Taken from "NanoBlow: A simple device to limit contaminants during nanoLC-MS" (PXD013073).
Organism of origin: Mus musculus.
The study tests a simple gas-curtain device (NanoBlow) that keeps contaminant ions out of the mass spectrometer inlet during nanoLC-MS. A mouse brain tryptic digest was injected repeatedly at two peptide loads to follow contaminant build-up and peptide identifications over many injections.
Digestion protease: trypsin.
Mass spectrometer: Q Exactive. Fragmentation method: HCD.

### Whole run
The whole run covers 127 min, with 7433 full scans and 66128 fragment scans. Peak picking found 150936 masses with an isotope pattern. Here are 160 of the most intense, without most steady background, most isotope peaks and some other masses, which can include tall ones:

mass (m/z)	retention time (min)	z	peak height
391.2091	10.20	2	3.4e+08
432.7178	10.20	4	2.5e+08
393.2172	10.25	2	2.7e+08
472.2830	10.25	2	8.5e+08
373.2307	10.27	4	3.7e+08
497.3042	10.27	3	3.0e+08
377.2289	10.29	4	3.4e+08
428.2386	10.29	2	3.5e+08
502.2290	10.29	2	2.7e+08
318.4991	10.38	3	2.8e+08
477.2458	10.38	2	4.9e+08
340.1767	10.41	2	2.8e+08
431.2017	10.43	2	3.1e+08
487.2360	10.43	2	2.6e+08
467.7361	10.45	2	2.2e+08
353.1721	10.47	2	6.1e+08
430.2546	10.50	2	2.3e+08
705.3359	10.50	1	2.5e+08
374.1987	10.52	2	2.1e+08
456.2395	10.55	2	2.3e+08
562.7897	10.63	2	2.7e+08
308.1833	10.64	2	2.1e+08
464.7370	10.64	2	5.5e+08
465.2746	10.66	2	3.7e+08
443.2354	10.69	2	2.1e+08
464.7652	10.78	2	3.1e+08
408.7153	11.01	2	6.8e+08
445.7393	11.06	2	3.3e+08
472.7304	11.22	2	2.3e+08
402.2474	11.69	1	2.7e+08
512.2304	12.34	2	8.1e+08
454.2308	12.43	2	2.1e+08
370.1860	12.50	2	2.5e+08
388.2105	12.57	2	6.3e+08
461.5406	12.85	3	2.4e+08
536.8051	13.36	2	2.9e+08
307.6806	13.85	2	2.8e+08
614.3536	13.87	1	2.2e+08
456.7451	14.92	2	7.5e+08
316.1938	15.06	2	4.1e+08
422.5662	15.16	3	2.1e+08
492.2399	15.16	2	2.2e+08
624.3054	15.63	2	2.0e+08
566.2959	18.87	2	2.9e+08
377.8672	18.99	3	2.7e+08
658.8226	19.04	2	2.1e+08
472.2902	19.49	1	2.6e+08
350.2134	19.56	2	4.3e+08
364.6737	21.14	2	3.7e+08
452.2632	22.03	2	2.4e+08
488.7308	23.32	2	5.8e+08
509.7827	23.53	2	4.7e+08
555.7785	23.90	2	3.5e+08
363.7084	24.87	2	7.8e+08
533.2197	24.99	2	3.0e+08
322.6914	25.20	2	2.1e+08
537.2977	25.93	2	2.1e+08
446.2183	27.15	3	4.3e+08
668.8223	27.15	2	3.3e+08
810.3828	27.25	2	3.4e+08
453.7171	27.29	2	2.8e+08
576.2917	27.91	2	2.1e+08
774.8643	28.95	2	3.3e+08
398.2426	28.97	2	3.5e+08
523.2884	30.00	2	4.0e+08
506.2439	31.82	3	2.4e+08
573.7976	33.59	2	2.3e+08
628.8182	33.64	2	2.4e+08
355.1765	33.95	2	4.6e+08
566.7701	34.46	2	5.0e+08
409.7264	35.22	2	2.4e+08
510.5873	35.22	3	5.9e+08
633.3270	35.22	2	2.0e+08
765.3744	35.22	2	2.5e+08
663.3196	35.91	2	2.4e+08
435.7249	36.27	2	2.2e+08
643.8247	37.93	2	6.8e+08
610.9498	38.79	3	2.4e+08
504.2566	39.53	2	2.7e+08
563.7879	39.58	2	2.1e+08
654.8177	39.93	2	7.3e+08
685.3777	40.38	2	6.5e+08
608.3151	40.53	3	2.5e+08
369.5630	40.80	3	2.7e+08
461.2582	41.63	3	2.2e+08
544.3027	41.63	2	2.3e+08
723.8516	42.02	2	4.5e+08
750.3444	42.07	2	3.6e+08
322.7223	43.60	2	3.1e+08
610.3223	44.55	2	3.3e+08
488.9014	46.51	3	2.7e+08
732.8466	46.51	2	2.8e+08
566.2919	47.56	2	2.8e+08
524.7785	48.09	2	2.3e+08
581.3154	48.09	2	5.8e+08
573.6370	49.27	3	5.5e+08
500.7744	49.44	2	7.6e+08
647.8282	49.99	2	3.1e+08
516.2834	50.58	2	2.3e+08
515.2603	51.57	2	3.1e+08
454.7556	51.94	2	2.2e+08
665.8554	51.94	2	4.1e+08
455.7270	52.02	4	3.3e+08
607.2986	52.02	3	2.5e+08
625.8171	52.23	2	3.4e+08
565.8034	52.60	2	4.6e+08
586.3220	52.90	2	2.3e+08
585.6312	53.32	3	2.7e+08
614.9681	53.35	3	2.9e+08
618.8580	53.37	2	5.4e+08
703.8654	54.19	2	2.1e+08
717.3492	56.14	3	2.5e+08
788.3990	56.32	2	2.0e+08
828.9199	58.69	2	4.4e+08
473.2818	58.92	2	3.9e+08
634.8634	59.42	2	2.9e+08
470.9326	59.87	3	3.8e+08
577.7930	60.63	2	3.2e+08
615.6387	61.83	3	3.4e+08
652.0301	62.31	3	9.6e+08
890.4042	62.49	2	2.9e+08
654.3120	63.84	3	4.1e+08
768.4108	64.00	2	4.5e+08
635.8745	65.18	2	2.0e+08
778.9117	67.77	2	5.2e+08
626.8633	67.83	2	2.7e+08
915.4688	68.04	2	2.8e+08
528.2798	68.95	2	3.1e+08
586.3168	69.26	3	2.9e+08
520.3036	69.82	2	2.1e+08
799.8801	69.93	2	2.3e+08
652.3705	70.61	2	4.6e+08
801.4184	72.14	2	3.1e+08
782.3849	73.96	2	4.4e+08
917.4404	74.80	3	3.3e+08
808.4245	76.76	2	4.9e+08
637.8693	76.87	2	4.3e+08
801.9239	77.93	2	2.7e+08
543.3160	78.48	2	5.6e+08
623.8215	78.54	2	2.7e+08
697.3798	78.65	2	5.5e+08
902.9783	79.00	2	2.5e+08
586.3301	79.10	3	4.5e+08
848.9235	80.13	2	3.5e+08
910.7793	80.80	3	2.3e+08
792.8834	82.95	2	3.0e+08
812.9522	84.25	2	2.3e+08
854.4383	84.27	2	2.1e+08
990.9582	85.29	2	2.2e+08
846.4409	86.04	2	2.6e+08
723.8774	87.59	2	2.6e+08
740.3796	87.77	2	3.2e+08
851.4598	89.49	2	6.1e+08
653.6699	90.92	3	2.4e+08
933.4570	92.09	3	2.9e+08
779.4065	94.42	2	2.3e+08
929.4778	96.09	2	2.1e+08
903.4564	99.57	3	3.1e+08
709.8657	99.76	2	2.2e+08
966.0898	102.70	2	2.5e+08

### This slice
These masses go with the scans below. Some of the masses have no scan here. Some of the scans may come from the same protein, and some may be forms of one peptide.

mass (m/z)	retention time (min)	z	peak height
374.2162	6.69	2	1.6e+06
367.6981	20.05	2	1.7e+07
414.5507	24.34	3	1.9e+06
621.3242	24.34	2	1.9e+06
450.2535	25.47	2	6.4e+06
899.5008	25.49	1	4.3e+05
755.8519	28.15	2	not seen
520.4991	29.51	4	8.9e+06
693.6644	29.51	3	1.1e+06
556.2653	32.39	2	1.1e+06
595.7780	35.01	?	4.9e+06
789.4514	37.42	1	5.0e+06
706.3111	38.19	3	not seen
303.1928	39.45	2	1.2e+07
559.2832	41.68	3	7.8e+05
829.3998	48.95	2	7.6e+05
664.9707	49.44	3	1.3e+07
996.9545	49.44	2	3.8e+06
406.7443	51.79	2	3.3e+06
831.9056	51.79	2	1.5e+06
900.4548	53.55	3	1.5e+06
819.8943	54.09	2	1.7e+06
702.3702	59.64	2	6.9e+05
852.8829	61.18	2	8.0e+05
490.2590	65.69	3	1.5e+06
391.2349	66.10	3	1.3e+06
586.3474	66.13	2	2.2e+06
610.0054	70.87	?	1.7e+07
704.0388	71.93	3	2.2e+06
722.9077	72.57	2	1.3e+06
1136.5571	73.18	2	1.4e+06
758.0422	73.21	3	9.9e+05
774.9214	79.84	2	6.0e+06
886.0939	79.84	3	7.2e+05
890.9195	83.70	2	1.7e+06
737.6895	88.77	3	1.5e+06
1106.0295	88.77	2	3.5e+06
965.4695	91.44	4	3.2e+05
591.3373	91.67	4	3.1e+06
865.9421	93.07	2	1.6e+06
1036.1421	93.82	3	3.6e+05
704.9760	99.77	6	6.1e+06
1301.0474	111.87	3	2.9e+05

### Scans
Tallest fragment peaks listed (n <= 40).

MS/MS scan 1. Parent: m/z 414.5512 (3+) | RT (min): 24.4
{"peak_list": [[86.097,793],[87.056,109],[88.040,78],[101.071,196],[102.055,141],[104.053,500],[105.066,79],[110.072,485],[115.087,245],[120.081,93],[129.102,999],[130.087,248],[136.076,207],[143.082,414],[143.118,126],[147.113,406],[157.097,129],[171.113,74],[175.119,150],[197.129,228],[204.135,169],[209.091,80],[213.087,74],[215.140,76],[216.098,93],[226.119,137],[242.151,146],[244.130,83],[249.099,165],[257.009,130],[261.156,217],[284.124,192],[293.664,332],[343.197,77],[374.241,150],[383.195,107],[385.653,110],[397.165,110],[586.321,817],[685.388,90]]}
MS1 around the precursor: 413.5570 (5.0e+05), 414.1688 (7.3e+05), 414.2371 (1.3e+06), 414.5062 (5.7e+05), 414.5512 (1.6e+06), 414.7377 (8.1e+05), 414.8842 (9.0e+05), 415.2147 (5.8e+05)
Top candidate: MQHLEQTLNK
Conf.: fairly confident, 90%
Protein: Alpha-1-antitrypsin 1-2 (Serpina1b, P22599) (or a close relative)
Assigned peaks:
86.097,immonium L/I
87.056,immonium N
101.071,immonium Q
102.055,immonium E
104.053,immonium M
110.072,immonium H
129.102,y(1)-H2O
130.087,y(1)-NH3
147.113,y(1)
197.129,internal-TL-H2O
215.140,internal-TL
244.130,y(2)-NH3
261.156,y(2)
293.664,y(5)-NH3 2+
343.197,internal-QTL
374.241,y(3)
397.165,b(3)
586.321,y(5)-NH3

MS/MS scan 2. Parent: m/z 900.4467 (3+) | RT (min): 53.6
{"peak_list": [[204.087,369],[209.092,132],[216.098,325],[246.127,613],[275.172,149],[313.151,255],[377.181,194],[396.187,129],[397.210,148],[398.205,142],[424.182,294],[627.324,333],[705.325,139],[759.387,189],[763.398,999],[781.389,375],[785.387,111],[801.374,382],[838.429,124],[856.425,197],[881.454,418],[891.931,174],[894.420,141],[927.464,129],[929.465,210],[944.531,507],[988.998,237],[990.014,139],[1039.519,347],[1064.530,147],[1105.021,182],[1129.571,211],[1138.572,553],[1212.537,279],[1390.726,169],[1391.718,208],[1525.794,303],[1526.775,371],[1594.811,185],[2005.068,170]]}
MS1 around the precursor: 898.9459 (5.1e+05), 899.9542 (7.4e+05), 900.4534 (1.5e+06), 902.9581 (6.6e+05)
Top candidate: [-17.0265]-QPSQPTTSQSLGQLQAHAASAPGSNPR
Conf.: fairly confident, 90%
Protein: Synaptotagmin-7 (Syt7, A0A498WGM0)
Assigned peaks:
209.092,b(2)
313.151,internal-PSQ
396.187,a(4)
424.182,b(4)
627.324,y(6)
705.325,b(7)-H2O
781.389,y(16) 2+
785.387,y(8)
856.425,y(9)
881.454,y(18) 2+
927.464,y(10)
988.998,y(20) 2+
1039.519,y(21) 2+
1064.530,y(11)
1129.571,y(23)-H2O 2+
1138.572,y(23) 2+

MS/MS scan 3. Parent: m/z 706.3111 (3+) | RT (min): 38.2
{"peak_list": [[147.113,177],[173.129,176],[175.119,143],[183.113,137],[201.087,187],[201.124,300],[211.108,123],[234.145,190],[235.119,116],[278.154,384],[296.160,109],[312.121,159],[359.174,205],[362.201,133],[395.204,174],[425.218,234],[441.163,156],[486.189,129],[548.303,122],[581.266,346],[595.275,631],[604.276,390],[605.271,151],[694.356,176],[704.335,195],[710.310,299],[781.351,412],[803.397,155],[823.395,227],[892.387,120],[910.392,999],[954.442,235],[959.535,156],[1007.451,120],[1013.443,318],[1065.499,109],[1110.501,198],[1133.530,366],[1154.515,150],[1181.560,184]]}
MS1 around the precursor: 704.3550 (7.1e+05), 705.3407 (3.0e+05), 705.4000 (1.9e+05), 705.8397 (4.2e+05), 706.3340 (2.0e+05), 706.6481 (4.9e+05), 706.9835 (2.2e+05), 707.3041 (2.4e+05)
Top candidate: SISHPESGDPPTMAEGEGYR
Conf.: confident, 99%
Protein: Acyl-coenzyme A thioesterase 11 (Acot11, Q8VHQ9)
Assigned peaks:
173.129,a(2)
175.119,y(1)
183.113,b(2)-H2O
201.087,internal-AE
201.124,b(2)
235.119,internal-HP
296.160,internal-PPT
395.204,y(3)
425.218,b(4)
581.266,y(5)
595.275,y(11)-H2O 2+
604.276,y(11) 2+
710.310,y(6)
781.351,y(7)
892.387,b(9)-H2O
910.392,b(9)
1007.451,b(10)
1013.443,y(9)
1110.501,y(10)

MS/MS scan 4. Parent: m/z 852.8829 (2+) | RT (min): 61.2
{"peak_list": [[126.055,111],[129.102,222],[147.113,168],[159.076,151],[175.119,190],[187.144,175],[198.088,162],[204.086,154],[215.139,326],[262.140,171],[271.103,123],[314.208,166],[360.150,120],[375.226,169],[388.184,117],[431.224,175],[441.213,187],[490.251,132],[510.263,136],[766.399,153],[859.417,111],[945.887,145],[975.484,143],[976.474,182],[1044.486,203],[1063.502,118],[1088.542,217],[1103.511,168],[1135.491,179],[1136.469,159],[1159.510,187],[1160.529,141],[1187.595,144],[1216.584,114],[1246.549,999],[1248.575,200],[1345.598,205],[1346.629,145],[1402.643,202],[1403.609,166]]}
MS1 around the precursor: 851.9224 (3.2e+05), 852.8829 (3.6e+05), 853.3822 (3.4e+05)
Top candidate: ASGSGVSDYDYLDLDK
Conf.: confident, 99%
Protein: E3 ubiquitin-protein ligase TRIM9 (Trim9, Q8C7M3)
Assigned peaks:
129.102,y(1)-H2O
147.113,y(1)
159.076,b(2)
198.088,b(3)-H2O
262.140,y(2)
360.150,b(5)
375.226,y(3)
441.213,b(6)-H2O
490.251,y(4)
766.399,y(6)
1044.486,y(8)
1159.510,y(9)
1246.549,y(10)
1402.643,y(12)

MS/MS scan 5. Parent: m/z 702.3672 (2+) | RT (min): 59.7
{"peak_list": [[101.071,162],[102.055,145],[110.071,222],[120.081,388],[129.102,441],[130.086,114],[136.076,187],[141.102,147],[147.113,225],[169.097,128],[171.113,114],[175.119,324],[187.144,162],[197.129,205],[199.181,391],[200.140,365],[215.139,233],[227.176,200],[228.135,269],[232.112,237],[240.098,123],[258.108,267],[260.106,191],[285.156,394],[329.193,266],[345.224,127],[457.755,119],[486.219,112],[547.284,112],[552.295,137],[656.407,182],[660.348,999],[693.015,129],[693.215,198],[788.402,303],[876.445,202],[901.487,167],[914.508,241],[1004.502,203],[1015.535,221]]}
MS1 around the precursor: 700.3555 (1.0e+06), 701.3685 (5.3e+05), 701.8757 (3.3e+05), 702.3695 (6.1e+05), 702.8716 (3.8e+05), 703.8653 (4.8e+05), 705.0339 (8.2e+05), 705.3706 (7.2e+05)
Top candidate: SSTLNLQPSFPGR
Conf.: confident, 99%
Protein: E3 ubiquitin-protein ligase TRIM9 (Trim9, Q8C7M3)
Assigned peaks:
101.071,immonium Q
120.081,immonium F
175.119,y(1)
258.108,b(3)-H2O
329.193,y(3)
486.219,b(5)-NH3
660.348,y(6)
788.402,y(7)
901.487,y(8)
1015.535,y(9)

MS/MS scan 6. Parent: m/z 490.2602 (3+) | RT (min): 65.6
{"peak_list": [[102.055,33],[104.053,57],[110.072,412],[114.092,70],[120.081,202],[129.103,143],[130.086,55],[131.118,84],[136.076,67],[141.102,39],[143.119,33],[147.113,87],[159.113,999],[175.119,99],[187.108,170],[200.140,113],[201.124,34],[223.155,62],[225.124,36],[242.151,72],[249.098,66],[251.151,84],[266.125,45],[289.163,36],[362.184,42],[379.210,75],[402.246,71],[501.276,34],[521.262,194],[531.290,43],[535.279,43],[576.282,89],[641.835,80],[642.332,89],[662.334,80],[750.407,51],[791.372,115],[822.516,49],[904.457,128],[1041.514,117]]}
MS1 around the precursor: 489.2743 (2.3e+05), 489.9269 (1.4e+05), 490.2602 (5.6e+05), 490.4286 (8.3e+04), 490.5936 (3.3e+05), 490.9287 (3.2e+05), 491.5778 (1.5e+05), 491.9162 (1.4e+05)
Top candidate: SVLQHLEMELNR
Conf.: confident, 99%
Protein: Kinesin heavy chain isoform 5C (Kif5c, P28738)
Assigned peaks:
102.055,immonium E
104.053,immonium M
110.072,immonium H
159.113,a(2)
175.119,y(1)
187.108,b(2)
223.155,internal-HL-CO
242.151,internal-LQ
251.151,internal-HL
266.125,internal-QH
289.163,y(2)
379.210,internal-LQH
402.246,y(3)
521.262,y(8) 2+
531.290,y(4)
576.282,y(9)-H2O 2+
641.835,y(10) 2+
642.332,y(10) 2+ isotope
662.334,y(5)
791.372,y(6)
904.457,y(7)
1041.514,y(8)

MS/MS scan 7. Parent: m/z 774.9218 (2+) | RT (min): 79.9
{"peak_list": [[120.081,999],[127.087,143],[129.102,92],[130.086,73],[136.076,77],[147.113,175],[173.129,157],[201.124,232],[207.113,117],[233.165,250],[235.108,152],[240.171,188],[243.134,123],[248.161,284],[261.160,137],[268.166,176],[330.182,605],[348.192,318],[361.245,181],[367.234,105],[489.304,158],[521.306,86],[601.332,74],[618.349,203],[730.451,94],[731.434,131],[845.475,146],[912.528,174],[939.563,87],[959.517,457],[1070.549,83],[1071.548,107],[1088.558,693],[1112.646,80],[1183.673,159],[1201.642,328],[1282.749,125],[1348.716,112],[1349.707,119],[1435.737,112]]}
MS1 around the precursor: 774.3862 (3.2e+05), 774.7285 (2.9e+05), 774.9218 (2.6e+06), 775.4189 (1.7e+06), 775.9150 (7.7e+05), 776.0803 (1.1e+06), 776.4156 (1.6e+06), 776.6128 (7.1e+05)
Top candidate: ISFLENNLEQLTK
Conf.: confident, 99%
Protein: Kinesin heavy chain isoform 5C (Kif5c, P28738) (or a close relative)
Assigned peaks:
120.081,immonium F
129.102,y(1)-H2O
130.086,y(1)-NH3
147.113,y(1)
173.129,a(2)
201.124,b(2)
207.113,internal-SF-CO
233.165,internal-FL-CO
235.108,internal-SF
243.134,internal-LE
248.161,y(2)
261.160,internal-FL
330.182,b(3)-H2O
348.192,b(3)
361.245,y(3)
489.304,y(4)
601.332,y(10) 2+
618.349,y(5)
731.434,y(6)
845.475,y(7)
959.517,y(8)
1070.549,y(9)-H2O
1071.548,y(9)-H2O isotope
1088.558,y(9)
1201.642,y(10)
1348.716,y(11)
1435.737,y(12)

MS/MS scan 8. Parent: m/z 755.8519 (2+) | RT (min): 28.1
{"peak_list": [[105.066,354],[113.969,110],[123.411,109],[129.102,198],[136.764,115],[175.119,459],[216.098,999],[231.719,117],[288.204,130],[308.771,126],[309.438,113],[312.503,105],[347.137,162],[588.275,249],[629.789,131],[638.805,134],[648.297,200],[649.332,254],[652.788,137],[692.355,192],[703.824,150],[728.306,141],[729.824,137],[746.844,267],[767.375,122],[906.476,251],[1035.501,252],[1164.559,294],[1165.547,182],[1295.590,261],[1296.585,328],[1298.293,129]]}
Top candidate: SQMEEEKTEMIR
Conf.: confident, 99%
Protein: 1-phosphatidylinositol 4,5-bisphosphate phosphodiesterase beta-1 (Plcb1, Q9Z1B3)
Assigned peaks:
175.119,y(1)
216.098,b(2)
288.204,y(2)
347.137,b(3)
648.297,y(10) 2+
649.332,y(5)
703.824,y(11)-NH3 2+
746.844,p-H2O 2+
906.476,y(7)
1035.501,y(8)
1164.559,y(9)
1295.590,y(10)
1296.585,y(10) isotope

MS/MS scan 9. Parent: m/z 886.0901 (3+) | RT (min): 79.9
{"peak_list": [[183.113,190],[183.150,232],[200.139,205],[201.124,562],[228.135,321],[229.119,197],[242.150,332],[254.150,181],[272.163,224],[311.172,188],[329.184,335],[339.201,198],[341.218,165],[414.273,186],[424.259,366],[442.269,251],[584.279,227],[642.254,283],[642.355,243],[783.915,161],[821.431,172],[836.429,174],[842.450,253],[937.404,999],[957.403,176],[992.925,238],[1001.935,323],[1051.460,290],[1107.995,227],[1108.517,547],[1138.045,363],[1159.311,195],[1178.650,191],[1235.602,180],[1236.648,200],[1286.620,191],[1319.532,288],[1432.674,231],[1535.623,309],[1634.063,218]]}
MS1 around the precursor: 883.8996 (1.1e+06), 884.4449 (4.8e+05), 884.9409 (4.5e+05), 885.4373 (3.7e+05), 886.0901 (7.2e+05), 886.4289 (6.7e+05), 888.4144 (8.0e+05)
Top candidate: TVAGIIVEPIQSEGGD[-18.0106]NHASDDFFR
Conf.: doubtful, 15%
Could also be: TVAGIIVEPIQSEGGDNHASD[-18.0106]DFFR [doubtful, 15%]
The site of the modification is ambiguous.
Protein: 4-aminobutyrate aminotransferase, mitochondrial (Abat, P61922), if the peptide is right
Assigned peaks for the first candidate:
183.113,b(2)-H2O
201.124,b(2)
228.135,internal-VAG
229.119,internal-VE
242.150,internal-IQ
254.150,b(3)-H2O
272.163,b(3)
311.172,b(4)-H2O
329.184,b(4)
339.201,internal-PIQ
341.218,internal-VAGI
414.273,a(5)
424.259,b(5)-H2O
442.269,b(5)
584.279,y(4)
937.404,y(17) 2+
992.925,y(18)-H2O 2+
1001.935,y(18) 2+
1051.460,y(19) 2+
1107.995,y(20) 2+
1319.532,y(12)
1535.623,y(14)

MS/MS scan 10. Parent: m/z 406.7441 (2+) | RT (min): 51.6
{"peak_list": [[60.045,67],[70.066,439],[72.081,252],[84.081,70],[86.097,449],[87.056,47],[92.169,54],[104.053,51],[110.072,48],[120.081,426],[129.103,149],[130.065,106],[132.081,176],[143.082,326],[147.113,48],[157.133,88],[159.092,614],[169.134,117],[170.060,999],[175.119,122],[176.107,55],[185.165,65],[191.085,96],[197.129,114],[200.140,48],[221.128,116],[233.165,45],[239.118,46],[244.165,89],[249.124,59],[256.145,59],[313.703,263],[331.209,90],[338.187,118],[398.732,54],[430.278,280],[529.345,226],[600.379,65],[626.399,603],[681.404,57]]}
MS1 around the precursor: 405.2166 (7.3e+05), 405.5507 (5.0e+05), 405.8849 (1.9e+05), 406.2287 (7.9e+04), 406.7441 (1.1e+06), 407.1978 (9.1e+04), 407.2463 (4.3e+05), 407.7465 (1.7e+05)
Top candidate: WPVVGVR
Conf.: confident, 99%
Protein: Glycerol-3-phosphate dehydrogenase, mitochondrial (Gpd2, Q64521)
Assigned peaks:
70.066,immonium P
72.081,immonium V
159.092,immonium W
169.134,internal-PV-CO
175.119,y(1)
197.129,internal-PV
256.145,a(2)
313.703,y(6) 2+
331.209,y(3)
430.278,y(4)
529.345,y(5)
626.399,y(6)

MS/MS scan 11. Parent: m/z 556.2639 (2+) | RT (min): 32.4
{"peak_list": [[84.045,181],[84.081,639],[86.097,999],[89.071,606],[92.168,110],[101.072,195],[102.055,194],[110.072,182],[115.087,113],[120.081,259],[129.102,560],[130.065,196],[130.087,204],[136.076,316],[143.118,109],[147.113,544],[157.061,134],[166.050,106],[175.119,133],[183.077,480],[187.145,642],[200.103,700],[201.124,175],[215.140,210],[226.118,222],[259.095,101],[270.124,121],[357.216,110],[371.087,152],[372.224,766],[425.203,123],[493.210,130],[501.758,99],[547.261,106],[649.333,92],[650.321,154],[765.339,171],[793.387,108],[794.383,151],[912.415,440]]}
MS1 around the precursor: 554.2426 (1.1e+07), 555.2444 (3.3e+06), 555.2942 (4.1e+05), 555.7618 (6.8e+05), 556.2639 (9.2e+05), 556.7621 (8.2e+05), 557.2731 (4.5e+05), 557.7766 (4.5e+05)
Top candidate: AQFDYDPQK
Conf.: confident, 99%
Protein: 55 kDa erythrocyte membrane protein (Mpp1, P70290)
Assigned peaks:
84.045,immonium Q-NH3
84.081,immonium K-NH3
101.072,immonium Q
120.081,immonium F
129.102,y(1)-H2O
130.087,y(1)-NH3
136.076,immonium Y
147.113,y(1)
183.077,b(2)-NH3
200.103,b(2)
372.224,y(3)
547.261,p-H2O 2+
650.321,y(5)
765.339,y(6)
912.415,y(7)

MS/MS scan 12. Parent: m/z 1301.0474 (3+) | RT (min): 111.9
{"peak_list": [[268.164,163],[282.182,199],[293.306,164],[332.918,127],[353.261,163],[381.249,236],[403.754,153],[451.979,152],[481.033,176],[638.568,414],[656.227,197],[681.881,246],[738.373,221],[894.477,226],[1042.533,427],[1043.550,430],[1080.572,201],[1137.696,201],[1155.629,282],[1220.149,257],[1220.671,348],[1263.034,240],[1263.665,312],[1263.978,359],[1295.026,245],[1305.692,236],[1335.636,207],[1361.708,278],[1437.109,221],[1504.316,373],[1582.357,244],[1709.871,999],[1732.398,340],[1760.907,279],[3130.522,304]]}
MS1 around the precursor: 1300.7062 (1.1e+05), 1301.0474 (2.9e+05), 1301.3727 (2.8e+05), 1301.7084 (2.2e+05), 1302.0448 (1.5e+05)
Top candidate: LPAVGGNEGVGQ[+0.9840]VIAVGSSVSALKPGDWVIPANAGLGTWR
Conf.: doubtful, 35%
Protein: Enoyl-[acyl-carrier-protein] reductase, mitochondrial (Mecr, Q9DCS3), if the peptide is right
Assigned peaks:
268.164,internal-PAV
282.182,b(3)
381.249,b(4)
738.373,b(8)
894.477,b(10)
1042.533,y(10)
1155.629,y(11)
1220.149,y(24) 2+
1295.026,p-H2O 3+
1504.316,y(30) 2+
1582.357,y(32) 2+
1709.871,y(16)
1732.398,y(35) 2+
1760.907,y(36) 2+

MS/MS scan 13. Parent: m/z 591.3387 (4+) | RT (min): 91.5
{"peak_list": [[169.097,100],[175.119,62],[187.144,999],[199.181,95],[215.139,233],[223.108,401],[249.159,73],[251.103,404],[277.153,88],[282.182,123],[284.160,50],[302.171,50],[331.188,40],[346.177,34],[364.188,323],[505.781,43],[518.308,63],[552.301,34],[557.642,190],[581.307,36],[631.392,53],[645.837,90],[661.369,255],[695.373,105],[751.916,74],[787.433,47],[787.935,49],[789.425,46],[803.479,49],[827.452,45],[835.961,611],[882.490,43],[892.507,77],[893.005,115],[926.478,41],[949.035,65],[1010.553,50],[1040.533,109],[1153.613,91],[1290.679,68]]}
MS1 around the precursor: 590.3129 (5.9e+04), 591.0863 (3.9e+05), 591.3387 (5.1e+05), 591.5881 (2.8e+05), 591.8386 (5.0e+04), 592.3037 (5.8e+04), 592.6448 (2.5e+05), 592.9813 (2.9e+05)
Top candidate: TLSYLLPAIVHINHQPFLER isolated at M+1
Conf.: fairly confident, 90%
Assigned peaks:
169.097,internal-PA
175.119,y(1)
187.144,a(2)
215.139,b(2)
223.108,internal-SY-CO
249.159,internal-YL-CO
251.103,internal-SY
277.153,internal-YL
282.182,internal-LPA
284.160,b(3)-H2O
302.171,b(3)
331.188,y(5) 2+
346.177,internal-LSY-H2O
364.188,internal-LSY
518.308,internal-PAIVH
557.642,y(14) 3+
631.392,internal-PAIVHI
645.837,y(10) 2+
661.369,y(5)
695.373,y(11) 2+
751.916,y(12) 2+
787.433,y(13) 2+
787.935,y(13) 2+ isotope
789.425,y(6)
827.452,y(14)-NH3 2+
835.961,y(14) 2+
892.507,y(15) 2+
893.005,y(15) 2+ isotope
926.478,y(7)
949.035,y(16) 2+
1040.533,y(8)
1153.613,y(9)
1290.679,y(10)

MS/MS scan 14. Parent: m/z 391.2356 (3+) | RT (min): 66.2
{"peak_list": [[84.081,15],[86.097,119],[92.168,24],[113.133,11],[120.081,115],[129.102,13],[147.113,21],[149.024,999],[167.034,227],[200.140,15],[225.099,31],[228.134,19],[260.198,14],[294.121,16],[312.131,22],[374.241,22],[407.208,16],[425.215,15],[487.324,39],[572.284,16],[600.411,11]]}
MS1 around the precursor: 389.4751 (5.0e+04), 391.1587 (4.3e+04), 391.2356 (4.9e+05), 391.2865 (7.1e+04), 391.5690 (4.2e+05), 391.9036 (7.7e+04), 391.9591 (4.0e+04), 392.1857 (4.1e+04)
Top candidate: SHSIFLINIK
Conf.: confident, 99%
Protein: Kinesin heavy chain isoform 5C (Kif5c, P28738) (or a close relative)
Assigned peaks:
84.081,immonium K-NH3
86.097,immonium L/I
120.081,immonium F
129.102,y(1)-H2O
147.113,y(1)
225.099,b(2)
260.198,y(2)
294.121,b(3)-H2O
312.131,b(3)
374.241,y(3)
407.208,b(4)-H2O
425.215,b(4)
487.324,y(4)
572.284,b(5)
600.411,y(5)

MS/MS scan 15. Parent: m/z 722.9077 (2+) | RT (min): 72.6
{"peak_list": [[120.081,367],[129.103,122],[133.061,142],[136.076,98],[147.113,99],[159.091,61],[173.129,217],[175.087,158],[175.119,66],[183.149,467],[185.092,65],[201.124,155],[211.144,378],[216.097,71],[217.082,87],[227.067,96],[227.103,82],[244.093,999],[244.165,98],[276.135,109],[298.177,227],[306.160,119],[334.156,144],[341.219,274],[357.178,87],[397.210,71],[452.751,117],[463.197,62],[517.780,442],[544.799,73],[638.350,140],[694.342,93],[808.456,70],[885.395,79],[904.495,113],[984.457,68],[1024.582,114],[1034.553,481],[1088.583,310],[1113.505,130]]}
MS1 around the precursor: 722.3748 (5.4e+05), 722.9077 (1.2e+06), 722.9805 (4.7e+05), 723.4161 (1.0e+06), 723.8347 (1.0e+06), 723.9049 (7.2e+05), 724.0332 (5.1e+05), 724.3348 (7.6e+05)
Top candidate: SLPLPEGLPAEPPK
Conf.: confident, 99%
Protein: Proline-rich transmembrane protein 3 (Prrt3, Q6PE13)
Assigned peaks:
129.103,y(1)-H2O
147.113,y(1)
173.129,a(2)
201.124,b(2)
244.165,y(2)
298.177,b(3)
341.219,y(3)
397.210,internal-LPEG
517.780,y(10) 2+
638.350,y(6)
808.456,y(8)
1034.553,y(10)

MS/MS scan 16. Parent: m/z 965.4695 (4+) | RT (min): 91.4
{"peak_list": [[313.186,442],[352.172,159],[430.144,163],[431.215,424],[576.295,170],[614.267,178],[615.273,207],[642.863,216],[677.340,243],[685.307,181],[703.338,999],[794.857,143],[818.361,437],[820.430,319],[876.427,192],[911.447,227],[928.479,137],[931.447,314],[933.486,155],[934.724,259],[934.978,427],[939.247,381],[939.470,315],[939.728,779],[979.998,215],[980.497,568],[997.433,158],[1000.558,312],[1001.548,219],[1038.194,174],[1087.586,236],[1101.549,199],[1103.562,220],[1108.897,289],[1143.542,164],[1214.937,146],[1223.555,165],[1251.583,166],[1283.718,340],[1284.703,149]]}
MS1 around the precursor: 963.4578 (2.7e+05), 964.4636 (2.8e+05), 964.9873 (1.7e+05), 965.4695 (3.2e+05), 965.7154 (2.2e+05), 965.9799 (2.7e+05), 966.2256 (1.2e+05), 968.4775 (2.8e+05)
Top candidate: NVVPIC[+57.0215]QPSAGVHIVMPGYYSPENM[+15.9949]GLLDPATSDGR isolated at M+1
Conf.: tentative, 40%
Could also be: NVVPIC[+57.0215]QPSAGVHIVM[+15.9949]PGYYSPENMGLLDPATSDGR isolated at M+1 [doubtful, 10%]
The site of the modification is ambiguous.
Protein: Glycerol-3-phosphate dehydrogenase, mitochondrial (Gpd2, Q64521), if the peptide is right
Assigned peaks for the first candidate:
313.186,b(3)
352.172,y(7) 2+
703.338,y(7)
794.857,y(15) 2+
818.361,y(8)
931.447,y(9)
1101.549,y(11)

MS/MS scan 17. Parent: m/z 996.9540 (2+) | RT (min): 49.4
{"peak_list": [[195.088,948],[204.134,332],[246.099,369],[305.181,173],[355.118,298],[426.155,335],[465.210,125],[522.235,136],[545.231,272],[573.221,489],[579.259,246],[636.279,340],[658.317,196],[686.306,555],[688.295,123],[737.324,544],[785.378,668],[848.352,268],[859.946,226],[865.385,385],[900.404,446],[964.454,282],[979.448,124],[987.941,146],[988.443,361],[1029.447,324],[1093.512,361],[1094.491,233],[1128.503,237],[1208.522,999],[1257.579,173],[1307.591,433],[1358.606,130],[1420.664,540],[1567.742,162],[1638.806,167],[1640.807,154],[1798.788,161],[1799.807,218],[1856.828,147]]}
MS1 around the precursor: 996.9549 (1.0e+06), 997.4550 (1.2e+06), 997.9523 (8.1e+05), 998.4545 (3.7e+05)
Top candidate: HGC[+57.0215]AFLVDEVQTGGGC[+57.0215]TGK
Conf.: confident, 98%
Protein: 4-aminobutyrate aminotransferase, mitochondrial (Abat, P61922)
Assigned peaks:
195.088,b(2)
204.134,y(2)
305.181,y(3)
355.118,b(3)
426.155,b(4)
465.210,y(4)
522.235,y(5)
545.231,a(5)
573.221,b(5)
579.259,y(6)
636.279,y(7)
658.317,a(6)
686.306,b(6)
737.324,y(8)
785.378,b(7)
848.352,y(9)-NH3
865.385,y(9)
900.404,b(8)
964.454,y(10)
987.941,p-H2O 2+
988.443,p-NH3 2+
1029.447,b(9)
1128.503,b(10)
1208.522,y(12)
1307.591,y(13)
1420.664,y(14)
1567.742,y(15)
1798.788,y(17)

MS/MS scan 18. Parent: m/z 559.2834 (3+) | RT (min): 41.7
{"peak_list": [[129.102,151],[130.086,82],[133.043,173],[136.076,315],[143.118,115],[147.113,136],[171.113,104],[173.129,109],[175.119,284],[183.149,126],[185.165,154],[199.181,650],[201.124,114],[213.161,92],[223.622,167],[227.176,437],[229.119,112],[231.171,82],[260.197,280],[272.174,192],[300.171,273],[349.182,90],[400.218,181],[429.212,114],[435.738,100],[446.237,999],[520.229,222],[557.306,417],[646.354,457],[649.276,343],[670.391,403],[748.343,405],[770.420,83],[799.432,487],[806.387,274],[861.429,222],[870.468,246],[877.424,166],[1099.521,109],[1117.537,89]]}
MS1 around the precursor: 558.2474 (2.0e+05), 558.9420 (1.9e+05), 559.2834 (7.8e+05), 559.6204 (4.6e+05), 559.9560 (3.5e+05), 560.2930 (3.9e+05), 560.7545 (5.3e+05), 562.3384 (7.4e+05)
Top candidate: RVETALEAC[+57.0215]SLPSSR
Conf.: fairly confident, 90%
Protein: 1-phosphatidylinositol 4,5-bisphosphate phosphodiesterase beta-1 (Plcb1, Q9Z1B3)
Assigned peaks:
133.043,immonium C(cam)
173.129,internal-SL-CO
175.119,y(1)
201.124,internal-SL
223.622,y(4) 2+
229.119,internal-VE
349.182,y(3)
400.218,b(7) 2+
429.212,y(4)-NH3
435.738,b(8) 2+
446.237,y(4)
557.306,b(5)
646.354,y(6)
670.391,b(6)
799.432,b(7)
806.387,y(7)
870.468,b(8)
877.424,y(8)
1099.521,b(10)-H2O
1117.537,b(10)

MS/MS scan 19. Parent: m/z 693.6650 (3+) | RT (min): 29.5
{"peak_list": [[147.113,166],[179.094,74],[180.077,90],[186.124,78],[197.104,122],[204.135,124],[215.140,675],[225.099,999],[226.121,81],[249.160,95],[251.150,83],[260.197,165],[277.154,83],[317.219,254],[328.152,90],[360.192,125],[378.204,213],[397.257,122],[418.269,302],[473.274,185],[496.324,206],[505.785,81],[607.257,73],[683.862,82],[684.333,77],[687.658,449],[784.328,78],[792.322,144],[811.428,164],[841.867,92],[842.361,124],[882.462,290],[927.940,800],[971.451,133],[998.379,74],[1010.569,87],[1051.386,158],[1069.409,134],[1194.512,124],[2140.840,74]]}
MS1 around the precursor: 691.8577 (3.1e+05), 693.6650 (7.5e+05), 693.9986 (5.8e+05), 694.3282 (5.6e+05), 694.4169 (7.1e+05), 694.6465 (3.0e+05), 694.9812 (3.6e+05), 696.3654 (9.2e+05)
Top candidate: HSPTEDDESAKAEADVHLK
Conf.: confident, 99%
Protein: Microtubule-associated protein 1B (Map1b, P14873)
Assigned peaks:
147.113,y(1)
197.104,a(2)
225.099,b(2)
251.150,internal-HL
260.197,y(2)
328.152,internal-PTE
397.257,y(3)
496.324,y(4)
505.785,y(9) 2+
687.658,p-H2O 3+
792.322,b(15) 2+
811.428,y(7)
841.867,b(16) 2+
842.361,b(16) 2+ isotope
882.462,y(8)
927.940,y(17) 2+
971.451,y(18) 2+
998.379,b(9)
1010.569,y(9)
1051.386,b(10)-H2O
1069.409,b(10)

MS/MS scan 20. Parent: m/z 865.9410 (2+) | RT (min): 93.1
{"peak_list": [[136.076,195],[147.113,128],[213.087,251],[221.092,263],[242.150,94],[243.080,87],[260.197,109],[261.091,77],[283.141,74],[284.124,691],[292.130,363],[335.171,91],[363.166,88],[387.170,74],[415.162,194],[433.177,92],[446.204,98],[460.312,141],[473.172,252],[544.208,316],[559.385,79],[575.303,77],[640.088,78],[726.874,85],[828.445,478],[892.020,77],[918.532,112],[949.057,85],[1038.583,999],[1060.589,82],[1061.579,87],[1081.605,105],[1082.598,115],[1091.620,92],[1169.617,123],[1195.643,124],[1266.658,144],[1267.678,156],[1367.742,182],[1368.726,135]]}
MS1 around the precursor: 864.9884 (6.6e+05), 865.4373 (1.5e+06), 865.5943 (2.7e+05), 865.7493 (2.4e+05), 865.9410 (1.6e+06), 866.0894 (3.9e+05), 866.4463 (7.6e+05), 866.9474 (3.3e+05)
Top candidate: YGAATANYMEVVSLLK isolated at M+1
Conf.: leaning, 75%
Could also be: YGAATAN[+0.9840]YMEVVSLLK [doubtful, 5%]
The 1 Da shift has two readings: isotope or deamidation.
Protein: Glycerol-3-phosphate dehydrogenase, mitochondrial (Gpd2, Q64521), if the peptide is right
Assigned peaks for the first candidate:
136.076,immonium Y
147.113,y(1)
221.092,b(2)
260.197,y(2)
292.130,b(3)
335.171,a(4)
363.166,b(4)
446.204,b(5)-H2O
460.312,y(4)
559.385,y(5)
918.532,y(8)
1081.605,y(9)
1195.643,y(10)
1266.658,y(11)
1367.742,y(12)

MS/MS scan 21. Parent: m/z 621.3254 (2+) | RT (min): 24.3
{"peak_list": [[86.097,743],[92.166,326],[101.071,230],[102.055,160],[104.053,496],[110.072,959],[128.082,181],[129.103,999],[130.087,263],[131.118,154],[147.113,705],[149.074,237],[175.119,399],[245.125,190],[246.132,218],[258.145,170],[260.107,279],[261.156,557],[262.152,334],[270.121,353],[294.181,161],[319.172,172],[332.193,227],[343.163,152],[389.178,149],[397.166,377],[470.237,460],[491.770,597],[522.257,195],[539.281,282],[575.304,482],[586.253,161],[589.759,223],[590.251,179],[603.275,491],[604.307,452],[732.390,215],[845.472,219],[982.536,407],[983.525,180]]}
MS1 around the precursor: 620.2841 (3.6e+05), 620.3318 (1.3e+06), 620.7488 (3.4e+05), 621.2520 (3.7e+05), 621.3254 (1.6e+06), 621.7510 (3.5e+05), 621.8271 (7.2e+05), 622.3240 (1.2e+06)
The same neutral mass as scan 1, at another charge and at about the same time. Recurring here: that scan's b(3), y(1) and y(2).
Top candidate: MQHLEQTLNK
Conf.: confident, 99%
Protein: Alpha-1-antitrypsin 1-2 (Serpina1b, P22599) (or a close relative)
Assigned peaks:
86.097,immonium L/I
101.071,immonium Q
102.055,immonium E
104.053,immonium M
110.072,immonium H
129.103,y(1)-H2O
130.087,y(1)-NH3
147.113,y(1)
260.107,b(2)
261.156,y(2)
397.166,b(3)
491.770,y(8) 2+
732.390,y(6)
845.472,y(7)
982.536,y(8)

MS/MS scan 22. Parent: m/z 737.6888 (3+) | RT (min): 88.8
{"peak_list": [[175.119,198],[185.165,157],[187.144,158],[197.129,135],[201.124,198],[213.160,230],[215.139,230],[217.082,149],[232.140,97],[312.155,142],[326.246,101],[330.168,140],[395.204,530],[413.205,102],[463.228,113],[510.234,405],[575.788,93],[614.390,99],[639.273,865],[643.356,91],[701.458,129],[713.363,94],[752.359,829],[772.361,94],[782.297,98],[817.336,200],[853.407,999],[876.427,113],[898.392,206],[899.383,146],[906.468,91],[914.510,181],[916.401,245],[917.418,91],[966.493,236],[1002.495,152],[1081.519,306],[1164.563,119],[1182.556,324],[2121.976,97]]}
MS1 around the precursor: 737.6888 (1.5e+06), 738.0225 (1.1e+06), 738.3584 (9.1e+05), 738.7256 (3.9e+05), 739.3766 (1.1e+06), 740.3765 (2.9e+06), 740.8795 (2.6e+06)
Top candidate: GGSDNDASLVITDLTLEDYGR
Conf.: confident, 99%
Protein: Hyaluronan and proteoglycan link protein 1 (Hapln1, Q9QUP5)
Assigned peaks:
175.119,y(1)
185.165,internal-LV-CO
187.144,internal-IT-CO
197.129,internal-IT-H2O
201.124,internal-SL
213.160,internal-LV
215.139,internal-IT
217.082,internal-TD
232.140,y(2)
312.155,internal-ITD-H2O
326.246,internal-LVI
330.168,internal-ITD
395.204,y(3)
510.234,y(4)
639.273,y(5)
752.359,y(6)
817.336,b(9)
853.407,y(7)
898.392,b(10)-H2O
899.383,b(10)-NH3
916.401,b(10)
966.493,y(8)
1081.519,y(9)
1164.563,y(10)-H2O
1182.556,y(10)

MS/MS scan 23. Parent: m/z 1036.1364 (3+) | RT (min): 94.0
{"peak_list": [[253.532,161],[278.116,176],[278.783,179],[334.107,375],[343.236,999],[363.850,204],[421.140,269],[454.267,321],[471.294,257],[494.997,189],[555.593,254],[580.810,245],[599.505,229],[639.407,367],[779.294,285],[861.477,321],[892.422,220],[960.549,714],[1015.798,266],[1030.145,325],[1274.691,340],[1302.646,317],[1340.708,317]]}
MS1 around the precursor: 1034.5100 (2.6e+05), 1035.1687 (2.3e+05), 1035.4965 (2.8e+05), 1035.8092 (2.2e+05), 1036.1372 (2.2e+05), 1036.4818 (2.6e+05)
Top candidate: SSMDEGTAGSEAMATEEM[+15.9949]SNLVNYIQPVK isolated at M+1
Conf.: tentative, 50%
Could also be: SSMDEGTAGSEAM[+15.9949]ATEEMSNLVNYIQPVK isolated at M+1 [doubtful, 35%]
The site of the modification is ambiguous.
Protein: 1-phosphatidylinositol 4,5-bisphosphate phosphodiesterase beta-1 (Plcb1, Q9Z1B3)
Assigned peaks for the first candidate:
278.116,a(3)
334.107,internal-SMD
343.236,y(3)
421.140,b(4)
454.267,y(4)-NH3
471.294,y(4)
779.294,b(8)
861.477,y(7)
960.549,y(8)
1274.691,y(11)

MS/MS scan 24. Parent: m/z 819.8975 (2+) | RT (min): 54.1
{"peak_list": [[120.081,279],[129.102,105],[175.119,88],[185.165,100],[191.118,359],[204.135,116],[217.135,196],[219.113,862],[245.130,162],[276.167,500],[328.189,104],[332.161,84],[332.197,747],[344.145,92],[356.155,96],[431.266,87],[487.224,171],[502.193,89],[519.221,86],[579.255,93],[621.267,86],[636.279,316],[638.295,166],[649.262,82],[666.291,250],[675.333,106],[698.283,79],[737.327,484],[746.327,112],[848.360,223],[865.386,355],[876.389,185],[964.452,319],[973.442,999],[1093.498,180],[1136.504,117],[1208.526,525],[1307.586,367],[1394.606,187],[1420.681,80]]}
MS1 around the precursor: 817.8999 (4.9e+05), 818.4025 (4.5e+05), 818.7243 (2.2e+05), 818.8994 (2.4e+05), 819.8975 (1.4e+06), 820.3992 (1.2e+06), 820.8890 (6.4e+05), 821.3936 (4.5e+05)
Compared with scan 17, the neutral mass is about 354.11 Da lighter. Recurring here: that scan's y(6), y(7), y(8), y(9), y(10), y(12), y(13) and y(14). Shifted by that mass: scan 17's b(5) to 219.113 (b(2) here), b(6) to 332.197 (b(3) here), b(7) to 431.266 (b(4) here), b(9) to 675.333 (b(6) here).
Top candidate: AFLVDEVQTGGGC[+57.0215]TGK
Conf.: confident, 99%
Protein: 4-aminobutyrate aminotransferase, mitochondrial (Abat, P61922)
Assigned peaks:
120.081,immonium F
129.102,y(1)-H2O
191.118,a(2)
204.135,y(2)
219.113,b(2)
328.189,internal-LVD
332.197,b(3)
344.145,internal-VDE
431.266,b(4)
579.255,y(6)
636.279,y(7)
675.333,b(6)
737.327,y(8)
848.360,y(9)-NH3
865.386,y(9)
964.452,y(10)
1093.498,y(11)
1208.526,y(12)
1307.586,y(13)
1420.681,y(14)

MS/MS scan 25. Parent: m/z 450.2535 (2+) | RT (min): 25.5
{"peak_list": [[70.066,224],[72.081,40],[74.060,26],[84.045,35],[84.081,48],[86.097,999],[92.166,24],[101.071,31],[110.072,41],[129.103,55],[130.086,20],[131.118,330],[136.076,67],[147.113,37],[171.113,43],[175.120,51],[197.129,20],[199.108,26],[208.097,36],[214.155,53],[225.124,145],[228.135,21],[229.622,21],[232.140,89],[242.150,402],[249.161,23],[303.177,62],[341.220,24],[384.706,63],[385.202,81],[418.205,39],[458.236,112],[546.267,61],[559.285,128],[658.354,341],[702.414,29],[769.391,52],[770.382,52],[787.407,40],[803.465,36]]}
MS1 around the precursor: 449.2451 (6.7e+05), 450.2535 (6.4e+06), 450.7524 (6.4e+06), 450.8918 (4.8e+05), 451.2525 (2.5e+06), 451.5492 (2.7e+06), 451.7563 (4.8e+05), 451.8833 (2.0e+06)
Top candidate: LQVTPEGR
Conf.: confident, 99%
Protein: 1-phosphatidylinositol 4,5-bisphosphate phosphodiesterase beta-1 (Plcb1, Q9Z1B3)
Assigned peaks:
70.066,immonium P
72.081,immonium V
74.060,immonium T
84.045,immonium E-H2O
86.097,immonium L/I
101.071,immonium Q
171.113,internal-TP-CO
175.120,y(1)
199.108,internal-TP
214.155,a(2)
225.124,b(2)-NH3
228.135,internal-QV
229.622,y(4) 2+
232.140,y(2)
242.150,b(2)
341.220,b(3)
384.706,y(7)-H2O 2+
458.236,y(4)
559.285,y(5)
658.354,y(6)
769.391,y(7)-NH3
Probably co-isolated: IQLQDAGR, charge 2, m/z 450.75; its peaks: y(3) 303.177, y(4) 418.205, y(5) 546.267, y(7) 787.407

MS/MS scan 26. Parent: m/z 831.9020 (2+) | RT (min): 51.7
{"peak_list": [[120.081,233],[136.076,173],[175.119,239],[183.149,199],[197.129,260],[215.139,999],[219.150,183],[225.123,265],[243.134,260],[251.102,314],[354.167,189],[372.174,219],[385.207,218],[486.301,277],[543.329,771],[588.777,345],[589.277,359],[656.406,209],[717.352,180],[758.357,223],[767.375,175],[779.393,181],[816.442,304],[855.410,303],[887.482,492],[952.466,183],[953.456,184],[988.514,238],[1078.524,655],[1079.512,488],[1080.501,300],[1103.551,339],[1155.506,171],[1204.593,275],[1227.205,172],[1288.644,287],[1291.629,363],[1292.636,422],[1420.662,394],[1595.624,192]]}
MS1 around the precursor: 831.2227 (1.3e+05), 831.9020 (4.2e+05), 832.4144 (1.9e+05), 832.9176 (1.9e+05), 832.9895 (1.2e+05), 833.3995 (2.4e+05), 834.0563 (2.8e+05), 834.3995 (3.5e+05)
Top candidate: EIESTDTAC[+57.0215]IGPTLR
Conf.: confident, 99%
Protein: Exocyst complex component 6B (Exoc6b, A6H5Z3)
Assigned peaks:
175.119,y(1)
215.139,a(2)
225.123,b(2)-H2O
243.134,b(2)
354.167,b(3)-H2O
372.174,b(3)
486.301,y(4)
543.329,y(5)
656.406,y(6)
767.375,y(14) 2+
816.442,y(7)
887.482,y(8)
988.514,y(9)
1103.551,y(10)
1204.593,y(11)
1291.629,y(12)
1292.636,y(12) isotope
1420.662,y(13)

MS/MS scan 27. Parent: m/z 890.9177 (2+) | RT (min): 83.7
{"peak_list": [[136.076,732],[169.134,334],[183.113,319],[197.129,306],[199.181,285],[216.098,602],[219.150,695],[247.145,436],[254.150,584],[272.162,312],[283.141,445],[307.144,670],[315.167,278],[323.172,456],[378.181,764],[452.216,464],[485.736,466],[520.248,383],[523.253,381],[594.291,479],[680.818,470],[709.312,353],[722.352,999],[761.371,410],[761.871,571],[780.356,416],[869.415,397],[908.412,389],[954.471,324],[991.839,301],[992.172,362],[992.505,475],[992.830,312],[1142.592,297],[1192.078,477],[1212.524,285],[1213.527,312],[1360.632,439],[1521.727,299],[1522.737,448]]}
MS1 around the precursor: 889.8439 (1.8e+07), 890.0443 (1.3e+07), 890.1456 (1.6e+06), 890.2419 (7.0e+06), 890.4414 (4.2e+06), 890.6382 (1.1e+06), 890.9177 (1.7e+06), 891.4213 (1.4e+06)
Top candidate: FVSSPEEVMDVIDEGK
Conf.: tentative, 60%
Protein: Kinesin heavy chain isoform 5C (Kif5c, P28738), if the peptide is right
Assigned peaks:
219.150,a(2)
247.145,b(2)
315.167,y(3)-H2O
680.818,y(12) 2+
1360.632,y(12)

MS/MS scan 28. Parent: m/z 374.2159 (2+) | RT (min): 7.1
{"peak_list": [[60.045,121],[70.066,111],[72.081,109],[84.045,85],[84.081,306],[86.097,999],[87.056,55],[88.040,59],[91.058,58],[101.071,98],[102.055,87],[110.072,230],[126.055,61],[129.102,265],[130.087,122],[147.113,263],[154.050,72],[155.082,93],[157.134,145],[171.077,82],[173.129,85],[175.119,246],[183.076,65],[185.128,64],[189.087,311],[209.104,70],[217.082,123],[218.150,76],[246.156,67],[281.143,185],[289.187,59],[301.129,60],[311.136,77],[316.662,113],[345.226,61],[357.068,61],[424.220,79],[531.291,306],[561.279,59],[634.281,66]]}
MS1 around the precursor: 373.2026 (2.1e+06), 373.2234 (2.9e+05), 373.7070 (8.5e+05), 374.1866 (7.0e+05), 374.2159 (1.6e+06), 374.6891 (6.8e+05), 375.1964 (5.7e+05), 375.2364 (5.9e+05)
Top candidate: KAQMAAK
Conf.: fairly confident, 90%
Protein: Wee1-like protein kinase (Wee1, P47810)
Assigned peaks:
84.045,immonium Q-NH3
84.081,immonium K-NH3
101.071,immonium Q
129.102,y(1)-H2O
130.087,y(1)-NH3
147.113,y(1)
218.150,y(2)
289.187,y(3)

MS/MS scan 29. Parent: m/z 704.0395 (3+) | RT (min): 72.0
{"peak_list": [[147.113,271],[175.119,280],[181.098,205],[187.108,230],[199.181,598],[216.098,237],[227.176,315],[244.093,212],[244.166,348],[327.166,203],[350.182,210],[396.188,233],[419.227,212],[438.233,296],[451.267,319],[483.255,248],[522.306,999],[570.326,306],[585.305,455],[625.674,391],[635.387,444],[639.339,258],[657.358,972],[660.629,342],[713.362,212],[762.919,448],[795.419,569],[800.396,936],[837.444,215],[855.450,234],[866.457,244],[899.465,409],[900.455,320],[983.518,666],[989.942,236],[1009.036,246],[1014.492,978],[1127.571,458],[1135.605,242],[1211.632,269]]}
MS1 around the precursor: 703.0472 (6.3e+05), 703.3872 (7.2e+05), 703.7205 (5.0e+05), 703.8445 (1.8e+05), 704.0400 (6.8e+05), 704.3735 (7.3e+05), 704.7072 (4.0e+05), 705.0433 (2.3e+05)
Top candidate: KLGGDVSPTQIDVSQFGSFK
Conf.: confident, 99%
Protein: Microtubule-associated protein 1B (Map1b, P14873)
Assigned peaks:
147.113,y(1)
187.108,internal-VS
216.098,internal-SQ
327.166,internal-PTQ
419.227,b(9)-H2O 2+
438.233,y(4)
483.255,b(10)-H2O 2+
570.326,b(6)
585.305,y(5)
657.358,b(7)
713.362,y(6)
800.396,y(7)
837.444,b(9)-H2O
899.465,y(8)
983.518,b(10)
1014.492,y(9)
1127.571,y(10)
1211.632,b(12)

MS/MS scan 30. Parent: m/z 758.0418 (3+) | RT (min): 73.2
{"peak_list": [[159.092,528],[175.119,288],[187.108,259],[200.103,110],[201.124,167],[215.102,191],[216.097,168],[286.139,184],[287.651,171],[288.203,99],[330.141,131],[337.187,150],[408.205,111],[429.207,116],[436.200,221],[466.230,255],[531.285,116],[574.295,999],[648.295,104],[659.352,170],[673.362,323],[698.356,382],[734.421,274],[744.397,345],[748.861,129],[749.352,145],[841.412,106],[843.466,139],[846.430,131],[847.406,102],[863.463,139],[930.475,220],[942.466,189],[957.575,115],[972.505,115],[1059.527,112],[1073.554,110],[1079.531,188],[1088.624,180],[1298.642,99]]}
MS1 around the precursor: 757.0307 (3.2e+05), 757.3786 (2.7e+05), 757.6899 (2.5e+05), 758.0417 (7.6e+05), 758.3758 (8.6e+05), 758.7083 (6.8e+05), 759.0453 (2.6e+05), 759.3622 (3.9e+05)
Top candidate: AQSFDVASAPPAAEWAVPQSSR
Conf.: fairly confident, 90%
Protein: Intersectin-1 (Itsn1, Q9Z0R4)
Assigned peaks:
159.092,immonium W
175.119,y(1)
187.108,internal-DV-CO
200.103,b(2)
215.102,internal-DV
216.097,internal-QS
286.139,internal-DVA
287.651,y(5) 2+
337.187,y(6) 2+
466.230,internal-PPAAE
574.295,y(5)
648.295,b(6)
673.362,y(6)
698.356,y(13) 2+
744.397,y(7)
930.475,y(8)
1059.527,y(9)
1298.642,y(12)

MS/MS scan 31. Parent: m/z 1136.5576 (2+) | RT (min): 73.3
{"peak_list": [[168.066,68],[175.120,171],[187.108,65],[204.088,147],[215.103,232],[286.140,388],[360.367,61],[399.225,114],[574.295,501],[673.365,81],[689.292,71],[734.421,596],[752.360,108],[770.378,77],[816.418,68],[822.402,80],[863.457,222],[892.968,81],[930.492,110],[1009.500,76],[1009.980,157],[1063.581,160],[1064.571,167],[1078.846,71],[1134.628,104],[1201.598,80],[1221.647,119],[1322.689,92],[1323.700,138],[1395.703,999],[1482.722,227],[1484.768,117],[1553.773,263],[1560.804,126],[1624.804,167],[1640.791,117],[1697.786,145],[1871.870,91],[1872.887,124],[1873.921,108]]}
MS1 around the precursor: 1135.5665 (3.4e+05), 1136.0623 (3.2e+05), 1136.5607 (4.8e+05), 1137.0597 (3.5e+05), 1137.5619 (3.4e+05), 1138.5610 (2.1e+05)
The same neutral mass as scan 30, at another charge and at about the same time. The peaks in common include that scan's y(1), y(5) and y(6).
Top candidate: AQSFDVASAPPAAEWAVPQSSR
Conf.: fairly confident, 90%
Protein: Intersectin-1 (Itsn1, Q9Z0R4)
Assigned peaks:
175.120,y(1)
286.140,internal-DVA
574.295,y(5)
673.365,y(6)
1201.598,y(11)
1395.703,y(13)
1553.773,y(15)
1624.804,y(16)

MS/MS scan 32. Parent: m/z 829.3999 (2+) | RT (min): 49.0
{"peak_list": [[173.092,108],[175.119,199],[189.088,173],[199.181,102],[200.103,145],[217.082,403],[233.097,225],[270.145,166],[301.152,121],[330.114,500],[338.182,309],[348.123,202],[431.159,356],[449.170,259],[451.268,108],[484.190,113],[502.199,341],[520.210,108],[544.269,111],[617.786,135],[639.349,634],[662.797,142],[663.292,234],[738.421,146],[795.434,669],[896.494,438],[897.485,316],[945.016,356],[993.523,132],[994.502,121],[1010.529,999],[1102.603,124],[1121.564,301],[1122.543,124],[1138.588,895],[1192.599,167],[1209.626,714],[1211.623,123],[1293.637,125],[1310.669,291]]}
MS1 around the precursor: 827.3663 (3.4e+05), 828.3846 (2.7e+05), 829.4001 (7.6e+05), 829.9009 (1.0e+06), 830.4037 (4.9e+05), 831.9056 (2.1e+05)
Top candidate: DTMTAQNTGVSTLYR
Conf.: confident, 99%
Protein: Catenin delta-2 (Ctnnd2, O35927)
Assigned peaks:
173.092,internal-TA
175.119,y(1)
189.088,a(2)
200.103,internal-AQ
217.082,b(2)
233.097,internal-TM
301.152,internal-TAQ
330.114,b(3)-H2O
338.182,y(2)
348.123,b(3)
431.159,b(4)-H2O
449.170,b(4)
451.268,y(3)
502.199,b(5)-H2O
520.210,b(5)
639.349,y(5)
738.421,y(6)
795.434,y(7)
896.494,y(8)
1010.529,y(9)
1121.564,y(10)-NH3
1138.588,y(10)
1192.599,y(11)-NH3
1209.626,y(11)
1293.637,y(12)-NH3
1310.669,y(12)

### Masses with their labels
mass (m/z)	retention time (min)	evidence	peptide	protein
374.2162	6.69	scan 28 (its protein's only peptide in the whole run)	KAQMAAK	Wee1 (rests on one peptide)
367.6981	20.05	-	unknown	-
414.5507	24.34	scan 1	MQHLEQTLNK	Serpina1b (or a close relative)
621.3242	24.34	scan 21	MQHLEQTLNK	Serpina1b (or a close relative)
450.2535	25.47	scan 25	LQVTPEGR	Plcb1
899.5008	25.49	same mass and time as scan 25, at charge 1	LQVTPEGR	Plcb1
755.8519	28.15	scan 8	SQMEEEKTEMIR	Plcb1
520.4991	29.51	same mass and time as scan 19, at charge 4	HSPTEDDESAKAEADVHLK	Map1b
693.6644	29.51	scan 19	HSPTEDDESAKAEADVHLK	Map1b
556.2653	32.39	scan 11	AQFDYDPQK	Mpp1
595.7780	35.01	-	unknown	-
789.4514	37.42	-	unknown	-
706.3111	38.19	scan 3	SISHPESGDPPTMAEGEGYR	Acot11
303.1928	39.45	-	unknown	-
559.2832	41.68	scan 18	RVETALEAC[+57.0215]SLPSSR	Plcb1
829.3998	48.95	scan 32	DTMTAQNTGVSTLYR	Ctnnd2
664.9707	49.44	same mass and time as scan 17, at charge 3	HGC[+57.0215]AFLVDEVQTGGGC[+57.0215]TGK	Abat
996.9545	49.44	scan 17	HGC[+57.0215]AFLVDEVQTGGGC[+57.0215]TGK	Abat
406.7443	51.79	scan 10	WPVVGVR	Gpd2
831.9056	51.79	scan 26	EIESTDTAC[+57.0215]IGPTLR	Exoc6b
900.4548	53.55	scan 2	[-17.0265]-QPSQPTTSQSLGQLQAHAASAPGSNPR	Syt7
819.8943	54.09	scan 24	AFLVDEVQTGGGC[+57.0215]TGK	Abat
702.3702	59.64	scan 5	SSTLNLQPSFPGR	Trim9
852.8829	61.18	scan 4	ASGSGVSDYDYLDLDK	Trim9
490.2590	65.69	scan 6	SVLQHLEMELNR	Kif5c
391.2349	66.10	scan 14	SHSIFLINIK	Kif5c (or a close relative)
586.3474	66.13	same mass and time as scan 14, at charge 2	SHSIFLINIK	Kif5c (or a close relative)
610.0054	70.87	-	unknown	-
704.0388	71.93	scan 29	KLGGDVSPTQIDVSQFGSFK	Map1b
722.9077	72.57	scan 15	SLPLPEGLPAEPPK	Prrt3
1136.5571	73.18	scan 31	AQSFDVASAPPAAEWAVPQSSR	Itsn1
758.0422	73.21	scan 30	AQSFDVASAPPAAEWAVPQSSR	Itsn1
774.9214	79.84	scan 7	ISFLENNLEQLTK	Kif5c (or a close relative)
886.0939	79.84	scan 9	TVAGIIVEPIQSEGGD[-18.0106]NHASDDFFR (only a guess)	Abat, if the peptide is right
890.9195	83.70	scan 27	FVSSPEEVMDVIDEGK (uncertain)	Kif5c, if the peptide is right
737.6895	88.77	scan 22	GGSDNDASLVITDLTLEDYGR	Hapln1
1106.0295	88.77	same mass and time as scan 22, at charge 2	GGSDNDASLVITDLTLEDYGR	Hapln1
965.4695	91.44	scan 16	NVVPIC[+57.0215]QPSAGVHIVMPGYYSPENM[+15.9949]GLLDPATSDGR isolated at M+1 (only a guess)	Gpd2, if the peptide is right
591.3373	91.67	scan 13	TLSYLLPAIVHINHQPFLER isolated at M+1	-
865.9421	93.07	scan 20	YGAATANYMEVVSLLK isolated at M+1 (uncertain)	Gpd2, if the peptide is right
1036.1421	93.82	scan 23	SSMDEGTAGSEAMATEEM[+15.9949]SNLVNYIQPVK isolated at M+1 (site uncertain)	Plcb1
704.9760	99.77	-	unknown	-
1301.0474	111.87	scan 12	LPAVGGNEGVGQ[+0.9840]VIAVGSSVSALKPGDWVIPANAGLGTWR (only a guess)	Mecr, if the peptide is right

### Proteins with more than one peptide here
- Scans 4 and 5: 2 peptides of E3 ubiquitin-protein ligase TRIM9 (Trim9, Q8C7M3). These scans cover residues 52-67 and 572-584 of its 817 residues.
- Scans 6, 7 and 14: 3 peptides of Kinesin heavy chain isoform 5C (Kif5c, P28738). These scans cover residues 205-214, 358-369 and 833-845 of its 956 residues. 2 of the peptides could also come from a close relative. Scan 27 may belong here too.
- Scans 8, 18, 23 and 25: 4 peptides of 1-phosphatidylinositol 4,5-bisphosphate phosphodiesterase beta-1 (Plcb1, Q9Z1B3). These scans cover residues 161-168, 184-198, 523-551 and 1089-1100 of its 1216 residues.
- Scans 17 and 24: 2 peptides of 4-aminobutyrate aminotransferase, mitochondrial (Abat, P61922). These scans cover residues 319-337 of its 500 residues. Scan 9 may belong here too.
- Scans 19 and 29: 2 peptides of Microtubule-associated protein 1B (Map1b, P14873). These scans cover residues 966-984 and 1491-1510 of its 2464 residues.